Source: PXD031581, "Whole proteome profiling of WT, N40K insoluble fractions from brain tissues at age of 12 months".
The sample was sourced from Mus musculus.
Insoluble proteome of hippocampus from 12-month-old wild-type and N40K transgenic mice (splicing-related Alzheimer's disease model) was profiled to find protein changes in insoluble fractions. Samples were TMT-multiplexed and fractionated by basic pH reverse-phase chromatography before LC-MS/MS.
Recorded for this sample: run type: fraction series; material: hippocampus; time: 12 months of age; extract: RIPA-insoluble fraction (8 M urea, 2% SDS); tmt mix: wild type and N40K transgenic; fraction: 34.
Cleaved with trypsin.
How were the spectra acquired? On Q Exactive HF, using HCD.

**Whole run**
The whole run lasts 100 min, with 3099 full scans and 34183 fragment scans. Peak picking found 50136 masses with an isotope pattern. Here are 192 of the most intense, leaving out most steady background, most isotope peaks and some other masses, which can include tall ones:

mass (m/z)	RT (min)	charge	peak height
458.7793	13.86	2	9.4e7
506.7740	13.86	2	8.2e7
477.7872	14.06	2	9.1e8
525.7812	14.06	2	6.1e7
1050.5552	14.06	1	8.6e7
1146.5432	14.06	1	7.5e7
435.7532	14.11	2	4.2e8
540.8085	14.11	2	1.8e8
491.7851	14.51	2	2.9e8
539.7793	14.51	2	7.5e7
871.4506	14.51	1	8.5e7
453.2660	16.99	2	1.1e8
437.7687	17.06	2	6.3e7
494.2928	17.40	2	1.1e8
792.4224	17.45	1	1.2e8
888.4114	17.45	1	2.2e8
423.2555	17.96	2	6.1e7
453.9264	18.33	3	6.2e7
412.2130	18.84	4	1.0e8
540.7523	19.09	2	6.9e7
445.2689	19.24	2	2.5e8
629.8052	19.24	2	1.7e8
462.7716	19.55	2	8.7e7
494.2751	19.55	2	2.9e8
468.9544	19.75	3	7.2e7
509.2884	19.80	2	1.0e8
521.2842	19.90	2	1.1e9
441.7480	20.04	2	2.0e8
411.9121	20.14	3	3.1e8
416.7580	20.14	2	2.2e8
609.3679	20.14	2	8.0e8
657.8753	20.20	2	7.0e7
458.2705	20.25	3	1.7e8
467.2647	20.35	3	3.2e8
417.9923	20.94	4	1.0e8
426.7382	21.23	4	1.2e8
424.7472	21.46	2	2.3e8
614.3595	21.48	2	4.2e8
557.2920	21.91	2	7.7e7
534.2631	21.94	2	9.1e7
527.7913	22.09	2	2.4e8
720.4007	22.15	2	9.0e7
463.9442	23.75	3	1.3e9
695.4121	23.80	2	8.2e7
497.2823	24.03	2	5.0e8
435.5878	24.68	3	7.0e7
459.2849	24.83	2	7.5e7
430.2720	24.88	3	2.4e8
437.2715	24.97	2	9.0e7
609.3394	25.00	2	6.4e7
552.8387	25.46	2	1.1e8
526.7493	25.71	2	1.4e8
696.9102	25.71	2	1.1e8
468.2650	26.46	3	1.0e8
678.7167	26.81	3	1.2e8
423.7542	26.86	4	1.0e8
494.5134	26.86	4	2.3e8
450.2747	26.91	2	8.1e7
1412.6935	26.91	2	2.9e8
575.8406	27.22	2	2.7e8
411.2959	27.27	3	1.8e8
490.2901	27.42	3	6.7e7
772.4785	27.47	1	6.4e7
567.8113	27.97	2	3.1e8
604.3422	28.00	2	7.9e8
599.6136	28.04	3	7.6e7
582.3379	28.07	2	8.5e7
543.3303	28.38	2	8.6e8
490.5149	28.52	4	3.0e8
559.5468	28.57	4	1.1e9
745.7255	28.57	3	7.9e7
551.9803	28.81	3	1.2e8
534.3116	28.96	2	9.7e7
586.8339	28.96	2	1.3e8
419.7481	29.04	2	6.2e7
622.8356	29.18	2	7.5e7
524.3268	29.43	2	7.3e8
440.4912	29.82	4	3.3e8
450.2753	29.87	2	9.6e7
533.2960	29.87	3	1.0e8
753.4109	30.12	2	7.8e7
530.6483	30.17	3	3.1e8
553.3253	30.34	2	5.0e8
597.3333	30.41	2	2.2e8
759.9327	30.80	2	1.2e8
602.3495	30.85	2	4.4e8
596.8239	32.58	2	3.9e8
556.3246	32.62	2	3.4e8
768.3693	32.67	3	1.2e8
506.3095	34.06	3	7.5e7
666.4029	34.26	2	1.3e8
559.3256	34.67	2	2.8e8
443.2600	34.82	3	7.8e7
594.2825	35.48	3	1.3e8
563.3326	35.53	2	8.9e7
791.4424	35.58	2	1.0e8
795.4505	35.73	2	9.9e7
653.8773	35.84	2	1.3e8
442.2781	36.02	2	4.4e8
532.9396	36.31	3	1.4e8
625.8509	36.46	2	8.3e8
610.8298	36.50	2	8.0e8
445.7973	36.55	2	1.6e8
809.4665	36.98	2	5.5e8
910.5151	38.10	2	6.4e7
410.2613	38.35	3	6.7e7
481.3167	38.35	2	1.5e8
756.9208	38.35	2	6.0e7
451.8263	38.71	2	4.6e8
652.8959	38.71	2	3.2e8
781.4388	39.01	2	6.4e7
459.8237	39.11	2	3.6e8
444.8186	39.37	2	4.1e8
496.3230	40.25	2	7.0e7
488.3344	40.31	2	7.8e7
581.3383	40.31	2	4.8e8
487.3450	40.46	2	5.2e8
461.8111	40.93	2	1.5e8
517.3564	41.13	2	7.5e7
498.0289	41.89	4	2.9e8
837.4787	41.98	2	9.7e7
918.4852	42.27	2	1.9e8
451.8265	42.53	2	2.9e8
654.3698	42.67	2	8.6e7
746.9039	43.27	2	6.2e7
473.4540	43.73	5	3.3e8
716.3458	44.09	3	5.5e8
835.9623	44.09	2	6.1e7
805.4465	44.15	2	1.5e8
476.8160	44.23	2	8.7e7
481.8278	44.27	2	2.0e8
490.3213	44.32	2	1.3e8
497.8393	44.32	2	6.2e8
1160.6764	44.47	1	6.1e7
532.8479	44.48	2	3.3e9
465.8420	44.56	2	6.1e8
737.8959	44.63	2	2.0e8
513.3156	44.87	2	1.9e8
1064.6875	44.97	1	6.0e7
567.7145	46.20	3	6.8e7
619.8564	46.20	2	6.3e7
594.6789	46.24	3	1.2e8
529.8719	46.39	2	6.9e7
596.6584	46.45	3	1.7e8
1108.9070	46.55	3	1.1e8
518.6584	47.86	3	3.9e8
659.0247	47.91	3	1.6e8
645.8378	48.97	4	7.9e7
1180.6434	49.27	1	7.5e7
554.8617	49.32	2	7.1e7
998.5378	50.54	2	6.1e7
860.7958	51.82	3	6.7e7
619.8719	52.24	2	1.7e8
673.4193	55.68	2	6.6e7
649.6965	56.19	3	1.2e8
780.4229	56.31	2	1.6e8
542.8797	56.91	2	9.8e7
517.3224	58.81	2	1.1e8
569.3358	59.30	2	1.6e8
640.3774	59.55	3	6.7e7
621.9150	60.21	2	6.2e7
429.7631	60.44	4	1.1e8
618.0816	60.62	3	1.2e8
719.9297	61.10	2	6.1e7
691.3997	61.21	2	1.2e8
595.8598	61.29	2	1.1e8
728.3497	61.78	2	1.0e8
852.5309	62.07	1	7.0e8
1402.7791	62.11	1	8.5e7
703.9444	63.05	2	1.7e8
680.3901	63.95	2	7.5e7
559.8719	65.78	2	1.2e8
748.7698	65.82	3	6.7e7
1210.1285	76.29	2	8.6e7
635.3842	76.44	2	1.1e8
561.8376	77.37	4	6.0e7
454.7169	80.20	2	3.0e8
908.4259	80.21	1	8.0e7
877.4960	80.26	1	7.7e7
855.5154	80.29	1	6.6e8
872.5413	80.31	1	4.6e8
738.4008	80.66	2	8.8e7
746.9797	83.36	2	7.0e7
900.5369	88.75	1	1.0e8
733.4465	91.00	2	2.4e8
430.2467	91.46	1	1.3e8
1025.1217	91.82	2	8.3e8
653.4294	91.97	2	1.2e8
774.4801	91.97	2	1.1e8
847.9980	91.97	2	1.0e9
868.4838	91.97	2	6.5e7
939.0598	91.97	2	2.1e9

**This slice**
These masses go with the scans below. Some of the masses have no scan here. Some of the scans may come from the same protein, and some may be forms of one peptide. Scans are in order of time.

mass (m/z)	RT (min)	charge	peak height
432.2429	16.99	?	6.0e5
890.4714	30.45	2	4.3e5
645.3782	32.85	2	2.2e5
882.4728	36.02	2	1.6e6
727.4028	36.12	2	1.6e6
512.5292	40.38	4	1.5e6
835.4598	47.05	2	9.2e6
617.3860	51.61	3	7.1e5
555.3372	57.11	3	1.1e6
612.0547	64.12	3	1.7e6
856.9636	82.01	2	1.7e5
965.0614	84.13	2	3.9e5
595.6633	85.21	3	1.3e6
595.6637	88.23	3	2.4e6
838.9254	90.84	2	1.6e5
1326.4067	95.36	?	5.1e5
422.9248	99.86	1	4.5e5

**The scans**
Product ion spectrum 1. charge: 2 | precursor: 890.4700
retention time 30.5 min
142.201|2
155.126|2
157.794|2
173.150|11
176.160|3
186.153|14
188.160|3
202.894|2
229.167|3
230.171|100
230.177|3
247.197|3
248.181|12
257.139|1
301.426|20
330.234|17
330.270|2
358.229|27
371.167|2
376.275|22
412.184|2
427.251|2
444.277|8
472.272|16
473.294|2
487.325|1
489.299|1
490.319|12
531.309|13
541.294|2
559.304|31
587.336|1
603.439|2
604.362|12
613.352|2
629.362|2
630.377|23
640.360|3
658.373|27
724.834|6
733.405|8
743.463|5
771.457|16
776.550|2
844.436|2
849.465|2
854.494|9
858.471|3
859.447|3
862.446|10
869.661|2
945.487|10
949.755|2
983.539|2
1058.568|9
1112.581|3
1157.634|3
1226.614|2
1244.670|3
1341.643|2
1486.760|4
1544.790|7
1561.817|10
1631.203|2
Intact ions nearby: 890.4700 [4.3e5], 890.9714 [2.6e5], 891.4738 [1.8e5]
Candidate: [+229.1629]-QNSVLM[+15.9949]EENNK[+229.1629]
Estimated confidence: high
Interpreted peaks:
mz,ion
230.171,cleaved tag
559.304,b3
658.373,b4
358.229,b1
630.377,a4
376.275,y1
330.234,a1
472.272,b2
771.457,b5
531.309,a3
604.362,y3
490.319,y2
862.446,y5
945.487,y6-64
1058.568,y7-64
854.494,b6-64
733.405,y4
444.277,a2
743.463,a5
858.471,parent-64^2+
1157.634,y8-64
640.360,b4-18
1112.581,b8-64
1244.670,y9-64
983.539,b7-64
473.294,y2-17
541.294,b3-18
1226.614,b9-64
844.436,y5-18
587.336,y3-17

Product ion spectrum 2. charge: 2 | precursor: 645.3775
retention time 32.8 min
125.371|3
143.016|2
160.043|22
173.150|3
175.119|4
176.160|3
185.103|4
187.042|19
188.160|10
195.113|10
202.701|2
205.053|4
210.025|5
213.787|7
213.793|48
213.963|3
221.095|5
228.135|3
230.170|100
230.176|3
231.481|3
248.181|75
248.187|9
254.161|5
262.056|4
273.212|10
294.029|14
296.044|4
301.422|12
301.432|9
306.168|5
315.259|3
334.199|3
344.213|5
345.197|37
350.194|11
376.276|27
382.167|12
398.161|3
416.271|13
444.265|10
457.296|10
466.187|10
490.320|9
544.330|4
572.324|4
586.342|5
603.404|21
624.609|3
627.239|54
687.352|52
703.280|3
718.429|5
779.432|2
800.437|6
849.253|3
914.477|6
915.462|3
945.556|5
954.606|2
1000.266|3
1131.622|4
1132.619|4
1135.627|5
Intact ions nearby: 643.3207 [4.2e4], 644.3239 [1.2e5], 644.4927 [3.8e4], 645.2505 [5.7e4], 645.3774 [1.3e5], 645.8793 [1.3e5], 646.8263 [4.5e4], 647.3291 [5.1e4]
Candidate: [+229.1629]-DVQDLNK[+229.1629]
Estimated confidence: fairly high
Interpreted peaks:
mz,ion
230.170,cleaved tag
687.352,b4
345.197,b1
376.276,y1
603.404,y3
416.271,a2
444.265,b2
490.320,y2
914.477,b6
800.437,b5
718.429,y4
945.556,y6
572.324,b3
544.330,a3

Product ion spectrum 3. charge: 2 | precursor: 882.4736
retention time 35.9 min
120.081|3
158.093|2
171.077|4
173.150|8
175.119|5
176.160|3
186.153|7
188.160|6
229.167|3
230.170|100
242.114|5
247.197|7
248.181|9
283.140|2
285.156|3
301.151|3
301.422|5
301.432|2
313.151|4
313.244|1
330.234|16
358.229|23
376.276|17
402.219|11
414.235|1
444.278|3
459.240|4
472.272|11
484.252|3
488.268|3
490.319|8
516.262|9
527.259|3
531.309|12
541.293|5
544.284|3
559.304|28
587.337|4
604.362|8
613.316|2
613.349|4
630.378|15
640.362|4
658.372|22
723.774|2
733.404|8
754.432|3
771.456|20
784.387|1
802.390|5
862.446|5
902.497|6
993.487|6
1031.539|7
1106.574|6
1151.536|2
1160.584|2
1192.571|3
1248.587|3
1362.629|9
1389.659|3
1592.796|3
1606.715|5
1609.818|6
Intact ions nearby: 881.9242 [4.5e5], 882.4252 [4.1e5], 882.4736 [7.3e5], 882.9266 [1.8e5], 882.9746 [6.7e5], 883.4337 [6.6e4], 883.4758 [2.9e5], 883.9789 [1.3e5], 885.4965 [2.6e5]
Against scan 1, this peptide measures about 15.99 Da lighter. The peaks in common include scan 1's b3, b4, b5, y1, y2, y3, y4 and y5.
Candidate: [+229.1629]-QNSVLMEENNK[+229.1629]
Estimated confidence: high
Interpreted peaks:
mz,ion
230.170,cleaved tag
559.304,b3
358.229,b1
658.372,b4
771.456,b5
376.276,y1
330.234,a1
630.378,a4
531.309,a3
472.272,b2
733.404,y4
490.319,y2
604.362,y3
1031.539,b7
1106.574,y7
993.487,y6
902.497,b6
862.446,y5
541.293,b3-18
587.337,y3-17
640.362,b4-18
444.278,a2
301.151,int(NSV)
754.432,b5-17
283.140,int(NSV-18)
1160.584,b8
414.235,int(NSVL)

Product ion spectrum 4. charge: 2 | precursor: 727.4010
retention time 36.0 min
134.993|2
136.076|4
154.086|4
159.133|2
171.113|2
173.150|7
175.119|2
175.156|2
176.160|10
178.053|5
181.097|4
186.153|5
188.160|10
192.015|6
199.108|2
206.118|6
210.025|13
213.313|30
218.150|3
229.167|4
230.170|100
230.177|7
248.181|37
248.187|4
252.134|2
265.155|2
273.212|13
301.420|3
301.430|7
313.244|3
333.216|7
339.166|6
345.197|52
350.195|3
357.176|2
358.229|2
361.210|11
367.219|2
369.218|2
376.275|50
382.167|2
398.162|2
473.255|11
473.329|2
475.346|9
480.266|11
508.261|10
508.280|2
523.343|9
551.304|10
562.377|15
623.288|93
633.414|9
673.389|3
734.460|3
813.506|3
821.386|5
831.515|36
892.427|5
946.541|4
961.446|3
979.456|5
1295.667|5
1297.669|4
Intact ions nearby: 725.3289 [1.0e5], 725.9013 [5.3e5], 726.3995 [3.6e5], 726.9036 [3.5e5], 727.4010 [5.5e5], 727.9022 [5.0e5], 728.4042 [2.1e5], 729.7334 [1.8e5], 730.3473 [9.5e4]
Candidate: [+229.1629]-DYN[+0.9840]PTASVK[+229.1629]
Estimated confidence: high
Interpreted peaks:
mz,ion
230.170,cleaved tag
623.288,b3
345.197,b1
376.275,y1
831.515,y6
562.377,y3
480.266,a2
508.261,b2
475.346,y2
633.414,y4
821.386,b5
892.427,b6
979.456,b7
181.097,int(PT-18)
946.541,y7
136.076,Y immonium
813.506,y6-18
734.460,y5
961.446,b7-18
171.113,int(PT-28)
199.108,int(PT)
357.176,int(PTAS)

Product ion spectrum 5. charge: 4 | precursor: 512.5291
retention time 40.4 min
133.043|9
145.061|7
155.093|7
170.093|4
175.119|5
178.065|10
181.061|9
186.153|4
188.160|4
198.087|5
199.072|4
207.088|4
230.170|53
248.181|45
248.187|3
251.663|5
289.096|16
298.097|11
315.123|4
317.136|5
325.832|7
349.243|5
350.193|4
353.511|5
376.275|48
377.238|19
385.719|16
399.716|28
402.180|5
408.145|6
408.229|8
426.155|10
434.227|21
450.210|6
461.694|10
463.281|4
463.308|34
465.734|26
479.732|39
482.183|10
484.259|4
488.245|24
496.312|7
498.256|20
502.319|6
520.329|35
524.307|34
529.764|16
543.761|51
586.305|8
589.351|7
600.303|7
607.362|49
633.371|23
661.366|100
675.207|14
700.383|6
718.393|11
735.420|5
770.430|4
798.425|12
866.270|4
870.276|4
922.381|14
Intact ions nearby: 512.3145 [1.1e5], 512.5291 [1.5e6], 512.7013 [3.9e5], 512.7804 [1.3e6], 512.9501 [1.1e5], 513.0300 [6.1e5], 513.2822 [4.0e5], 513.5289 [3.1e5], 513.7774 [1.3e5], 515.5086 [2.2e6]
Candidate: [+229.1629]-FFHHC[+57.0215]QLIQSGSK[+229.1629]
Estimated confidence: high
Interpreted peaks:
mz,ion
661.366,b3
230.170,cleaved tag
543.761,b6^2+
607.362,y4
376.275,y1
479.732,b5^2+
520.329,y3
524.307,b2
463.308,y2
399.716,b4^2+
633.371,a3
377.238,b1
289.096,int(C[+57.0215]Q)
798.425,b4
298.097,int(HC[+57.0215])
718.393,y5-17
426.155,int(HC[+57.0215]Q)
133.043,C(cam) immonium
496.312,a2
589.351,y4-18
145.061,int(SG)
600.303,b7^2+
502.319,y3-18
349.243,a1
251.663,y3-18^2+
735.420,y5
402.180,int(C[+57.0215]QL)
770.430,a4

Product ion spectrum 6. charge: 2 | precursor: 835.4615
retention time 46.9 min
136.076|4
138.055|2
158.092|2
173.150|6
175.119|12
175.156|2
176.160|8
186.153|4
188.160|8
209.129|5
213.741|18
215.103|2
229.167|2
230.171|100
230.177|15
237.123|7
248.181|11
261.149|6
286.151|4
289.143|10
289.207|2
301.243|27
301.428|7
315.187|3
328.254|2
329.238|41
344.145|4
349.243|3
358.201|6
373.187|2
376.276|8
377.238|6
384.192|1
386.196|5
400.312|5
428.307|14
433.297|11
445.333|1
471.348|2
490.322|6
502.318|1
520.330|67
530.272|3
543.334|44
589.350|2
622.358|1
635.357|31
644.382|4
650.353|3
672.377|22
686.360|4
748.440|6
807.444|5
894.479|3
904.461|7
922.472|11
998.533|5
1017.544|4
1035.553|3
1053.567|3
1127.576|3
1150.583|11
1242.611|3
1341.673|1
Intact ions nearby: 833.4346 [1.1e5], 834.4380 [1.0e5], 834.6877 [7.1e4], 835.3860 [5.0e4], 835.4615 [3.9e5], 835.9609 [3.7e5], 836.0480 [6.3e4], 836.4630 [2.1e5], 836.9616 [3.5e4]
Candidate: [+229.1629]-VVDEYSLN[+0.9840]SGK[+229.1629]
Estimated confidence: high
Interpreted peaks:
mz,ion
230.171,cleaved tag
520.330,y3
543.334,b3
329.238,b1
635.357,y4
301.243,a1
672.377,b4
428.307,b2
1150.583,b8
433.297,y2
922.472,b6
376.276,y1
904.461,b6-18
748.440,y5
400.312,a2
998.533,y7
644.382,a4
344.145,int(VDE)
136.076,Y immonium
1017.544,b7-18
1127.576,y8
1035.553,b7
1242.611,y9
894.479,a6
215.103,int(VD)
502.318,y3-18
1341.673,y10

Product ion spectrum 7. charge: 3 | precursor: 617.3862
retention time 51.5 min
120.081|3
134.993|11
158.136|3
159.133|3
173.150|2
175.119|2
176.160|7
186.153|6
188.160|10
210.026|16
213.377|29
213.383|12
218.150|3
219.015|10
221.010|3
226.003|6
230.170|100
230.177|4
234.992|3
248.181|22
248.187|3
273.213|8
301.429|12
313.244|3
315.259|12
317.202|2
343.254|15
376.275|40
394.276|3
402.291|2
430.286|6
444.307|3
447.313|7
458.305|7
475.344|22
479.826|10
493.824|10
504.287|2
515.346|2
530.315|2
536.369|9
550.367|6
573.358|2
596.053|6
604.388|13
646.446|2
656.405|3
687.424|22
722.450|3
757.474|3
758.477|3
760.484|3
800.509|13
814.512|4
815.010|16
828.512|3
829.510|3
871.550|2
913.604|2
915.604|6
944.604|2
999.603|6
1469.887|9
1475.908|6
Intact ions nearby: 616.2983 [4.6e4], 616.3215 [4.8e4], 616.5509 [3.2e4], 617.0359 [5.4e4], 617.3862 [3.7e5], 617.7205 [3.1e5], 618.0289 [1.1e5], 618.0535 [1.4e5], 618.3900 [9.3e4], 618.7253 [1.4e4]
Candidate: [+229.1629]-LSK[+229.1629]QALM[+15.9949]EVK[+229.1629]
Estimated confidence: high
Interpreted peaks:
mz,ion
230.170,cleaved tag
376.275,y1
687.424,y4-64
475.344,y2
343.254,b1
800.509,y5-64
604.388,y3
315.259,a1
493.824,b5^2+
458.305,b4^2+
430.286,b2
596.053,parent-64^3+
999.603,y7-64
915.604,b4
550.367,b6^2+
394.276,b3^2+
402.291,a2
871.550,y6-64
573.358,int(SK[+229.1629]Q)

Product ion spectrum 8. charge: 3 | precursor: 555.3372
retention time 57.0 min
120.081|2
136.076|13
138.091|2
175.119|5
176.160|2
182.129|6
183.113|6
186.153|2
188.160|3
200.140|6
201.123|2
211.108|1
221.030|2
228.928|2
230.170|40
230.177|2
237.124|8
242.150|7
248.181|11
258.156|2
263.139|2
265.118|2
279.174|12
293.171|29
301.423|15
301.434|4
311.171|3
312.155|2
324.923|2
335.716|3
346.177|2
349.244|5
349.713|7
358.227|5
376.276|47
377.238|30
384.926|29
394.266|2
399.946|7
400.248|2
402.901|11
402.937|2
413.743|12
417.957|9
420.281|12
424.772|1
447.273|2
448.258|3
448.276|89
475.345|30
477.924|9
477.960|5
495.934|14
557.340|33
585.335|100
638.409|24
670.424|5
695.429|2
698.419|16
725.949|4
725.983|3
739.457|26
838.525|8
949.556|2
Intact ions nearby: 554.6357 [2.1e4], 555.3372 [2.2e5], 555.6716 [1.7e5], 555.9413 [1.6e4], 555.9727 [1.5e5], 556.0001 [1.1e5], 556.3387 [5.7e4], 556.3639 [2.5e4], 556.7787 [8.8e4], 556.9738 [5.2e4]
Candidate: [+229.1629]-FAHIQVTYVK[+229.1629]
Estimated confidence: high
Interpreted peaks:
mz,ion
585.335,b3
448.276,b2
376.276,y1
230.170,cleaved tag
557.340,a3
377.238,b1
475.345,y2
293.171,b3^2+
739.457,y4
638.409,y3
698.419,b4
136.076,Y immonium
420.281,a2
413.743,b5^2+
237.124,int(TY-28)
838.525,y5
242.150,int(IQ)
349.713,b4^2+
183.113,int(VT-18)
670.424,a4
349.244,a1
265.118,int(TY)
120.081,F immonium
263.139,int(YV)
949.556,y6-17
201.123,int(VT)

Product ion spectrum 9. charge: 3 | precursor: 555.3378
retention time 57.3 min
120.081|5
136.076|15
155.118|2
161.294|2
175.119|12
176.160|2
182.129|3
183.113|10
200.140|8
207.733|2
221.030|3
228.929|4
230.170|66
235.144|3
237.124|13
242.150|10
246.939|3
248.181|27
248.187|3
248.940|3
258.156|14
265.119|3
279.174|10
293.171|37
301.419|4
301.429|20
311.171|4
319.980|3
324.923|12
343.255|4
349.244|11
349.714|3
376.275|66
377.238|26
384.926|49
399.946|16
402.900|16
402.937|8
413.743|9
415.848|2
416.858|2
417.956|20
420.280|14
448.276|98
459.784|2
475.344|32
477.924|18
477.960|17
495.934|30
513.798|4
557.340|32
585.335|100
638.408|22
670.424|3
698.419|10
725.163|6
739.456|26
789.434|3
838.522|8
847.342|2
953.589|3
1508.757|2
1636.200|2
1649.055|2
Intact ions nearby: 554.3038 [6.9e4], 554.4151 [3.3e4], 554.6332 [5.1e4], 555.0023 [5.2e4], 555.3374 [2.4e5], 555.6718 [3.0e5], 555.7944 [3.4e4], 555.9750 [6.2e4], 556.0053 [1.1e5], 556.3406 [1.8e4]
The same precursor as scan 8 and at about the same time. Recurring here: that scan's b4, b4^2+, b5^2+, y1, y2, y3, y4 and y5.
Candidate: [+229.1629]-FAHIQVTYVK[+229.1629]
Estimated confidence: high
Interpreted peaks:
mz,ion
585.335,b3
448.276,b2
230.170,cleaved tag
376.275,y1
293.171,b3^2+
475.344,y2
557.340,a3
377.238,b1
739.456,y4
638.408,y3
136.076,Y immonium
420.280,a2
237.124,int(TY-28)
349.244,a1
698.419,b4
242.150,int(IQ)
413.743,b5^2+
838.522,y5
120.081,F immonium
513.798,b7^2+
670.424,a4
349.714,b4^2+
265.119,int(TY)

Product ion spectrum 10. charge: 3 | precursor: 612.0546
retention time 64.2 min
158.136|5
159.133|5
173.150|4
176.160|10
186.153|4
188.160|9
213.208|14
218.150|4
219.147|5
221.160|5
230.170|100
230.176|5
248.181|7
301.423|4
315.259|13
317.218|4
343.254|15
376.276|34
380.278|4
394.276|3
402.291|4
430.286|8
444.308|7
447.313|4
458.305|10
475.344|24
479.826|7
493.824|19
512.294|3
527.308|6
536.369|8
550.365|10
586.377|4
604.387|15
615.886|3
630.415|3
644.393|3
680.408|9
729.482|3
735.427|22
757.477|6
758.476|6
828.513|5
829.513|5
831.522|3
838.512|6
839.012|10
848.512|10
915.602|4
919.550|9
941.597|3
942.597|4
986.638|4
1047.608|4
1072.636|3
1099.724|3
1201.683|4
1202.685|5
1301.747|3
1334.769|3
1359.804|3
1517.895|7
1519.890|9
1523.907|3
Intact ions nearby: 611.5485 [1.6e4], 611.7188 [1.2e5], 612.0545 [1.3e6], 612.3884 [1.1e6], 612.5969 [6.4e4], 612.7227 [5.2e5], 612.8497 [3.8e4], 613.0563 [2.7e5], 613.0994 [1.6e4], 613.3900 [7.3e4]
Against scan 7, the neutral mass is about 15.99 Da lighter. Recurring here: scan 7's b3^2+, b4, b4^2+, b5^2+, b6^2+, y1, y2 and y3.
Candidate: [+229.1629]-LSK[+229.1629]QALMEVK[+229.1629]
Estimated confidence: high
Interpreted peaks:
mz,ion
230.170,cleaved tag
376.276,y1
475.344,y2
735.427,y4
493.824,b5^2+
604.387,y3
343.254,b1
315.259,a1
458.305,b4^2+
550.365,b6^2+
848.512,y5
680.408,b8^2+
919.550,y6
430.286,b2
915.602,b4
986.638,b5
586.377,y3-18
1047.608,y7
402.291,a2
1099.724,b6
615.886,b7^2+
644.393,int(SK[+229.1629]QA)
1359.804,b8
394.276,b3^2+

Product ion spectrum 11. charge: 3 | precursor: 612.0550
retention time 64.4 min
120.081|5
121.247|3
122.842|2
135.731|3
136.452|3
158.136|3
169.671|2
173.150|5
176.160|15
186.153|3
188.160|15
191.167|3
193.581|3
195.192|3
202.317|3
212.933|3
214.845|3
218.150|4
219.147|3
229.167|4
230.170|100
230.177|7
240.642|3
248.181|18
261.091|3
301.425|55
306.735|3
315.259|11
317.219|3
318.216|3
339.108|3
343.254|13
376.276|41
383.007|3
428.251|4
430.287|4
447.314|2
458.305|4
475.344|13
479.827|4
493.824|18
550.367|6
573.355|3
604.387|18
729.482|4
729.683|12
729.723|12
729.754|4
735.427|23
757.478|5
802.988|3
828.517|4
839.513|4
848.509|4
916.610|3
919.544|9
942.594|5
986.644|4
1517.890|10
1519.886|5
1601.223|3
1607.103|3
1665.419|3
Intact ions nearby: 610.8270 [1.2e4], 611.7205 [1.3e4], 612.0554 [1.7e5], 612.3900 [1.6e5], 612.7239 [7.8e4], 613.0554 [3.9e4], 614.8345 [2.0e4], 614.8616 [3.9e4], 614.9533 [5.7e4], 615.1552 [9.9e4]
The same precursor as scan 10 and at about the same time. Recurring here: scan 10's b5^2+, b6^2+, y1, y2, y3, y4, y5 and y6.
Candidate: [+229.1629]-LSK[+229.1629]QALMEVK[+229.1629]
Estimated confidence: high
Interpreted peaks:
mz,ion
230.170,cleaved tag
376.276,y1
735.427,y4
493.824,b5^2+
604.387,y3
343.254,b1
475.344,y2
315.259,a1
919.544,y6
550.367,b6^2+
458.305,b4^2+
848.509,y5
986.644,b5
430.287,b2
573.355,int(SK[+229.1629]Q)

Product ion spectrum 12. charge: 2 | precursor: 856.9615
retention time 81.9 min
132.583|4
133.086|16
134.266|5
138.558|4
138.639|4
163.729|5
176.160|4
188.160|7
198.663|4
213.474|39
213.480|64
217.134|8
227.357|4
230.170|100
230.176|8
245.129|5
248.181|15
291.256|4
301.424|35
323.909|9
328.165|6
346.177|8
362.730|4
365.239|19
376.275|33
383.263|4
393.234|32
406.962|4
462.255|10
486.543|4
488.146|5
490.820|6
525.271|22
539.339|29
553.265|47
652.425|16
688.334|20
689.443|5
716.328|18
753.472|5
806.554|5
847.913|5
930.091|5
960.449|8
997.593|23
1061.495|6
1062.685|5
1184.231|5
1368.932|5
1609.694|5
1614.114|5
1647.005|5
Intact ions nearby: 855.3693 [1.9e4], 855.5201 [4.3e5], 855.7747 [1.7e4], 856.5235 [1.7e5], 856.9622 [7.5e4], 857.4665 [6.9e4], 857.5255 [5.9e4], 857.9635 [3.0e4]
Candidate: [+229.1629]-YC[+57.0215]YPFTIYK[+229.1629]
Estimated confidence: high
Interpreted peaks:
mz,ion
230.170,cleaved tag
553.265,b2
376.275,y1
393.234,b1
539.339,y2
997.593,y6
525.271,a2
688.334,a3
365.239,a1
716.328,b3
652.425,y3
346.177,int(PFT)
960.449,b5
1061.495,b6
328.165,int(PFT-18)
753.472,y4

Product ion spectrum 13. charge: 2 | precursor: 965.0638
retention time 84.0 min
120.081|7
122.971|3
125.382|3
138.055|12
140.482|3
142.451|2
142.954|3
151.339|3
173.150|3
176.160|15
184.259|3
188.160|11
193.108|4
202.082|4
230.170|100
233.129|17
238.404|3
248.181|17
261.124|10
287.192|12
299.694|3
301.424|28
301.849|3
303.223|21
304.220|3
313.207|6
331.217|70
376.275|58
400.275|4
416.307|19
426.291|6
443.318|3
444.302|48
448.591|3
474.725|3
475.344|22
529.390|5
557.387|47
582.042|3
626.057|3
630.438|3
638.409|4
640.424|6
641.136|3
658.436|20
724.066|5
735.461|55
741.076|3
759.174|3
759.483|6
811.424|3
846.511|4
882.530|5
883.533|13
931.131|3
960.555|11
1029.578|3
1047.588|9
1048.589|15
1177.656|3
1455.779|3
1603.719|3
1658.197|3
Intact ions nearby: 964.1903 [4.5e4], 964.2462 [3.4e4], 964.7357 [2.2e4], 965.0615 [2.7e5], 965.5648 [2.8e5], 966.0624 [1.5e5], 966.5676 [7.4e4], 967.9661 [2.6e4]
Candidate: [+229.1629]-TILTTSNSFPYVK[+229.1629]
Estimated confidence: high
Interpreted peaks:
mz,ion
230.170,cleaved tag
331.217,b1
376.275,y1
735.461,y4
444.302,b2
557.387,b3
475.344,y2
303.223,a1
658.436,b4
416.307,a2
233.129,int(PY-28)
960.555,b7
261.124,int(PY)
1047.588,b8
120.081,F immonium
426.291,b2-18
640.424,b4-18
759.483,b5
529.390,a3
882.530,y5
638.409,y3
846.511,b6
202.082,int(SN)
630.438,a4
1029.578,b8-18

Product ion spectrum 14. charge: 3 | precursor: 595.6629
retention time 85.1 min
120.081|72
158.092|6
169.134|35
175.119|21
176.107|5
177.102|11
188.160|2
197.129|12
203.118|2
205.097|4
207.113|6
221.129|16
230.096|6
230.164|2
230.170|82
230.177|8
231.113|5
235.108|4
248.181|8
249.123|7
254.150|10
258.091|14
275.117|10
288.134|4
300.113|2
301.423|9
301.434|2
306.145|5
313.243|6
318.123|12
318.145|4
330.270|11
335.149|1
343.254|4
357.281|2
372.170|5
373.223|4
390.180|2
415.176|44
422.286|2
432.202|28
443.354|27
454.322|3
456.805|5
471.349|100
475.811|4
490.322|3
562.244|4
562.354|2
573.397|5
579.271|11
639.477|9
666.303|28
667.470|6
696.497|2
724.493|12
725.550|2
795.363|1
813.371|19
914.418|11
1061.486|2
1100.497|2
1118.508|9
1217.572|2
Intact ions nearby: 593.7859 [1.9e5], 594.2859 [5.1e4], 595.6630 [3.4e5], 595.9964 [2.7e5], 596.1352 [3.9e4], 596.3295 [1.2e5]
Candidate: [+229.1629]-KLPVGFTFSFPC[+57.0215]R
Estimated confidence: medium
Other possibilities: K[+229.1629]LPVGFTFSFPC[+57.0215]R (very low)
The doubt is over which residue is modified.
Interpreted peaks under the best match:
mz,ion
471.349,b2
230.170,cleaved tag
120.081,F immonium
415.176,y3-17
169.134,int(PV-28)
666.303,y5
432.202,y3
443.354,a2
175.119,y1
813.371,y6
221.129,int(FT-28)
258.091,int(PC[+57.0215])
197.129,int(PV)
724.493,b5
318.123,y2-17
579.271,y4
914.418,y7
330.270,a1
177.102,int(GF-28)
254.150,int(PVG)
1118.508,y9
639.477,a4
249.123,int(FT)
667.470,b4
207.113,int(FS-28)
158.092,y1-17
230.096,int(PC[+57.0215]-28)
306.145,int(GFT)
231.113,int(FT-18)
235.108,int(FS)
288.134,int(GFT-18)
562.244,y4-17
205.097,int(GF)
454.322,b2-17
696.497,a5
1217.572,y10
1061.486,y8
1100.497,y9-18
335.149,y2
795.363,y6-18

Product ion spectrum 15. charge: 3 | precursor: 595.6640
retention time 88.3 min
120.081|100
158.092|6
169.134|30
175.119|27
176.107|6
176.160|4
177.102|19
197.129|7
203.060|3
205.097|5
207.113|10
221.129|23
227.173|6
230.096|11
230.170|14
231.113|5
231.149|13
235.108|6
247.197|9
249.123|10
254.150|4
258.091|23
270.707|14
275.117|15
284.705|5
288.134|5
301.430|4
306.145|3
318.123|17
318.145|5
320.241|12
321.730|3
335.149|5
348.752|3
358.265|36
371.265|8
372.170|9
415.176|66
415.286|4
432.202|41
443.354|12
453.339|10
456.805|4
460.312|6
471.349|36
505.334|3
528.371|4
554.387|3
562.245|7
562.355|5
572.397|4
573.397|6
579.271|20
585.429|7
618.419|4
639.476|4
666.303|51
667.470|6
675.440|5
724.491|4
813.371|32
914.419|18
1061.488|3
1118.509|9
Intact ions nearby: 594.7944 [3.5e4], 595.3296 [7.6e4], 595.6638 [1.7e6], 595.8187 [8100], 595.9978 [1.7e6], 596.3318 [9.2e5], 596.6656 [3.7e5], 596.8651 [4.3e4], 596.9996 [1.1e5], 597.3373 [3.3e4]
Candidate: [+229.1629]-KLPVGFTFSFPC[+57.0215]R
Estimated confidence: fairly high
Other possibilities: K[+229.1629]LPVGFTFSFPC[+57.0215]R (very low)
The doubt is over which residue is modified.
Interpreted peaks under the best match:
mz,ion
120.081,F immonium
415.176,y3-17
666.303,y5
432.202,y3
358.265,b1
471.349,b2
813.371,y6
169.134,int(PV-28)
175.119,y1
258.091,int(PC[+57.0215])
221.129,int(FT-28)
579.271,y4
177.102,int(GF-28)
914.419,y7
318.123,y2-17
230.170,cleaved tag
443.354,a2
230.096,int(PC[+57.0215]-28)
249.123,int(FT)
453.339,b2-18
207.113,int(FS-28)
1118.509,y9
562.245,y4-17
197.129,int(PV)
227.173,b2-18^2+
235.108,int(FS)
158.092,y1-17
667.470,b4
231.113,int(FT-18)
284.705,b3^2+
335.149,y2
205.097,int(GF)
288.134,int(GFT-18)
724.491,b5
254.150,int(PVG)
639.476,a4
306.145,int(GFT)
1061.488,y8

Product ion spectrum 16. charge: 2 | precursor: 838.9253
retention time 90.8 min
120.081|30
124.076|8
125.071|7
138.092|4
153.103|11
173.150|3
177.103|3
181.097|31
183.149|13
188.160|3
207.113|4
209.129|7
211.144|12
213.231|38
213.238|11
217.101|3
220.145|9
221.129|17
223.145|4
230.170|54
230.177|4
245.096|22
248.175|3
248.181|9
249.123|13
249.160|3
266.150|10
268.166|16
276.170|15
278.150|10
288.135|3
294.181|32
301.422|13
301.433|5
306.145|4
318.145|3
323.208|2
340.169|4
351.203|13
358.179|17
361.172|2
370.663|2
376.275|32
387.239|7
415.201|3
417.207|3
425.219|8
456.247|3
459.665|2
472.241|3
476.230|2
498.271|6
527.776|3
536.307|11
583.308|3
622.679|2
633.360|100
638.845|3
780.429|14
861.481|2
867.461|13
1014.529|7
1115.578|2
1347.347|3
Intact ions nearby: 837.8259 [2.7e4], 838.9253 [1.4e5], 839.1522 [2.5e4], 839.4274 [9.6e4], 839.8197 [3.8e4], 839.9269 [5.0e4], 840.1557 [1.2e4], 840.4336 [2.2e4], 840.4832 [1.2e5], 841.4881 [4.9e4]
Candidate: M[+15.9949]PLGFTFSFPC[+57.0215]K[+229.1629]
Estimated confidence: medium
Other possibilities: MP[+15.9949]LGFTFSFPC[+57.0215]K[+229.1629] (very low)
The doubt is over which residue is modified.
Interpreted peaks under the best match:
mz,ion
633.360,y3
230.170,cleaved tag
376.275,y1
294.181,b3-64
181.097,b2-64
120.081,F immonium
245.096,b2
358.179,b3
268.166,int(PLG)
780.429,y4
351.203,b4-64
867.461,y5
536.307,y2
1014.529,y6
498.271,b5-64
306.145,int(GFT)
340.169,b3-18
288.135,int(GFT-18)
217.101,a2
415.201,b4
1115.578,y7

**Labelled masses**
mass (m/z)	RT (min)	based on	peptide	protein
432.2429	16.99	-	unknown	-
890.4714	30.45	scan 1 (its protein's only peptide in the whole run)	[+229.1629]-QNSVLM[+15.9949]EENNK[+229.1629]	Hap1 (rests on one peptide)
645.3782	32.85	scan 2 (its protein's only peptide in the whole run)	[+229.1629]-DVQDLNK[+229.1629]	Nwd1 (rests on one peptide)
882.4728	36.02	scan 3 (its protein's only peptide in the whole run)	[+229.1629]-QNSVLMEENNK[+229.1629]	Hap1 (rests on one peptide)
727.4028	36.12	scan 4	[+229.1629]-DYN[+0.9840]PTASVK[+229.1629]	Hk1
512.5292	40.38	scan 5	[+229.1629]-FFHHC[+57.0215]QLIQSGSK[+229.1629]	Dock11
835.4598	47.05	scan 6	[+229.1629]-VVDEYSLN[+0.9840]SGK[+229.1629]	Hk1
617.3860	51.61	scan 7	[+229.1629]-LSK[+229.1629]QALM[+15.9949]EVK[+229.1629]	Hk1
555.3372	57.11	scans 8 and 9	[+229.1629]-FAHIQVTYVK[+229.1629]	Dock11
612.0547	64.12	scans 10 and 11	[+229.1629]-LSK[+229.1629]QALMEVK[+229.1629]	Hk1
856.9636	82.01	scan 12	[+229.1629]-YC[+57.0215]YPFTIYK[+229.1629]	Dock11
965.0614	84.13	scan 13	[+229.1629]-TILTTSNSFPYVK[+229.1629]	Dock11
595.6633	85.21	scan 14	[+229.1629]-KLPVGFTFSFPC[+57.0215]R (site uncertain)	Hk1
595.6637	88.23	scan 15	[+229.1629]-KLPVGFTFSFPC[+57.0215]R (site uncertain)	Hk1
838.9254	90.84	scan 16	M[+15.9949]PLGFTFSFPC[+57.0215]K[+229.1629] (site uncertain)	Hk1
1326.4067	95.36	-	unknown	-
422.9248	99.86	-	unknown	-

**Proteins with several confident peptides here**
- Scans 4, 6, 7, 10, 11, 14, 15 and 16: 5 peptides of Hexokinase-1 (Hk1, P17710). These scans cover residues 110-118, 203-215, 535-544, 652-663 and 784-794 of its 974 residues.
- Scans 5, 8, 9, 12 and 13: 4 peptides of Dedicator of cytokinesis protein 11 (Dock11, A2AF47). These scans cover residues 632-640, 831-843, 1830-1839 and 1887-1899 of its 2073 residues.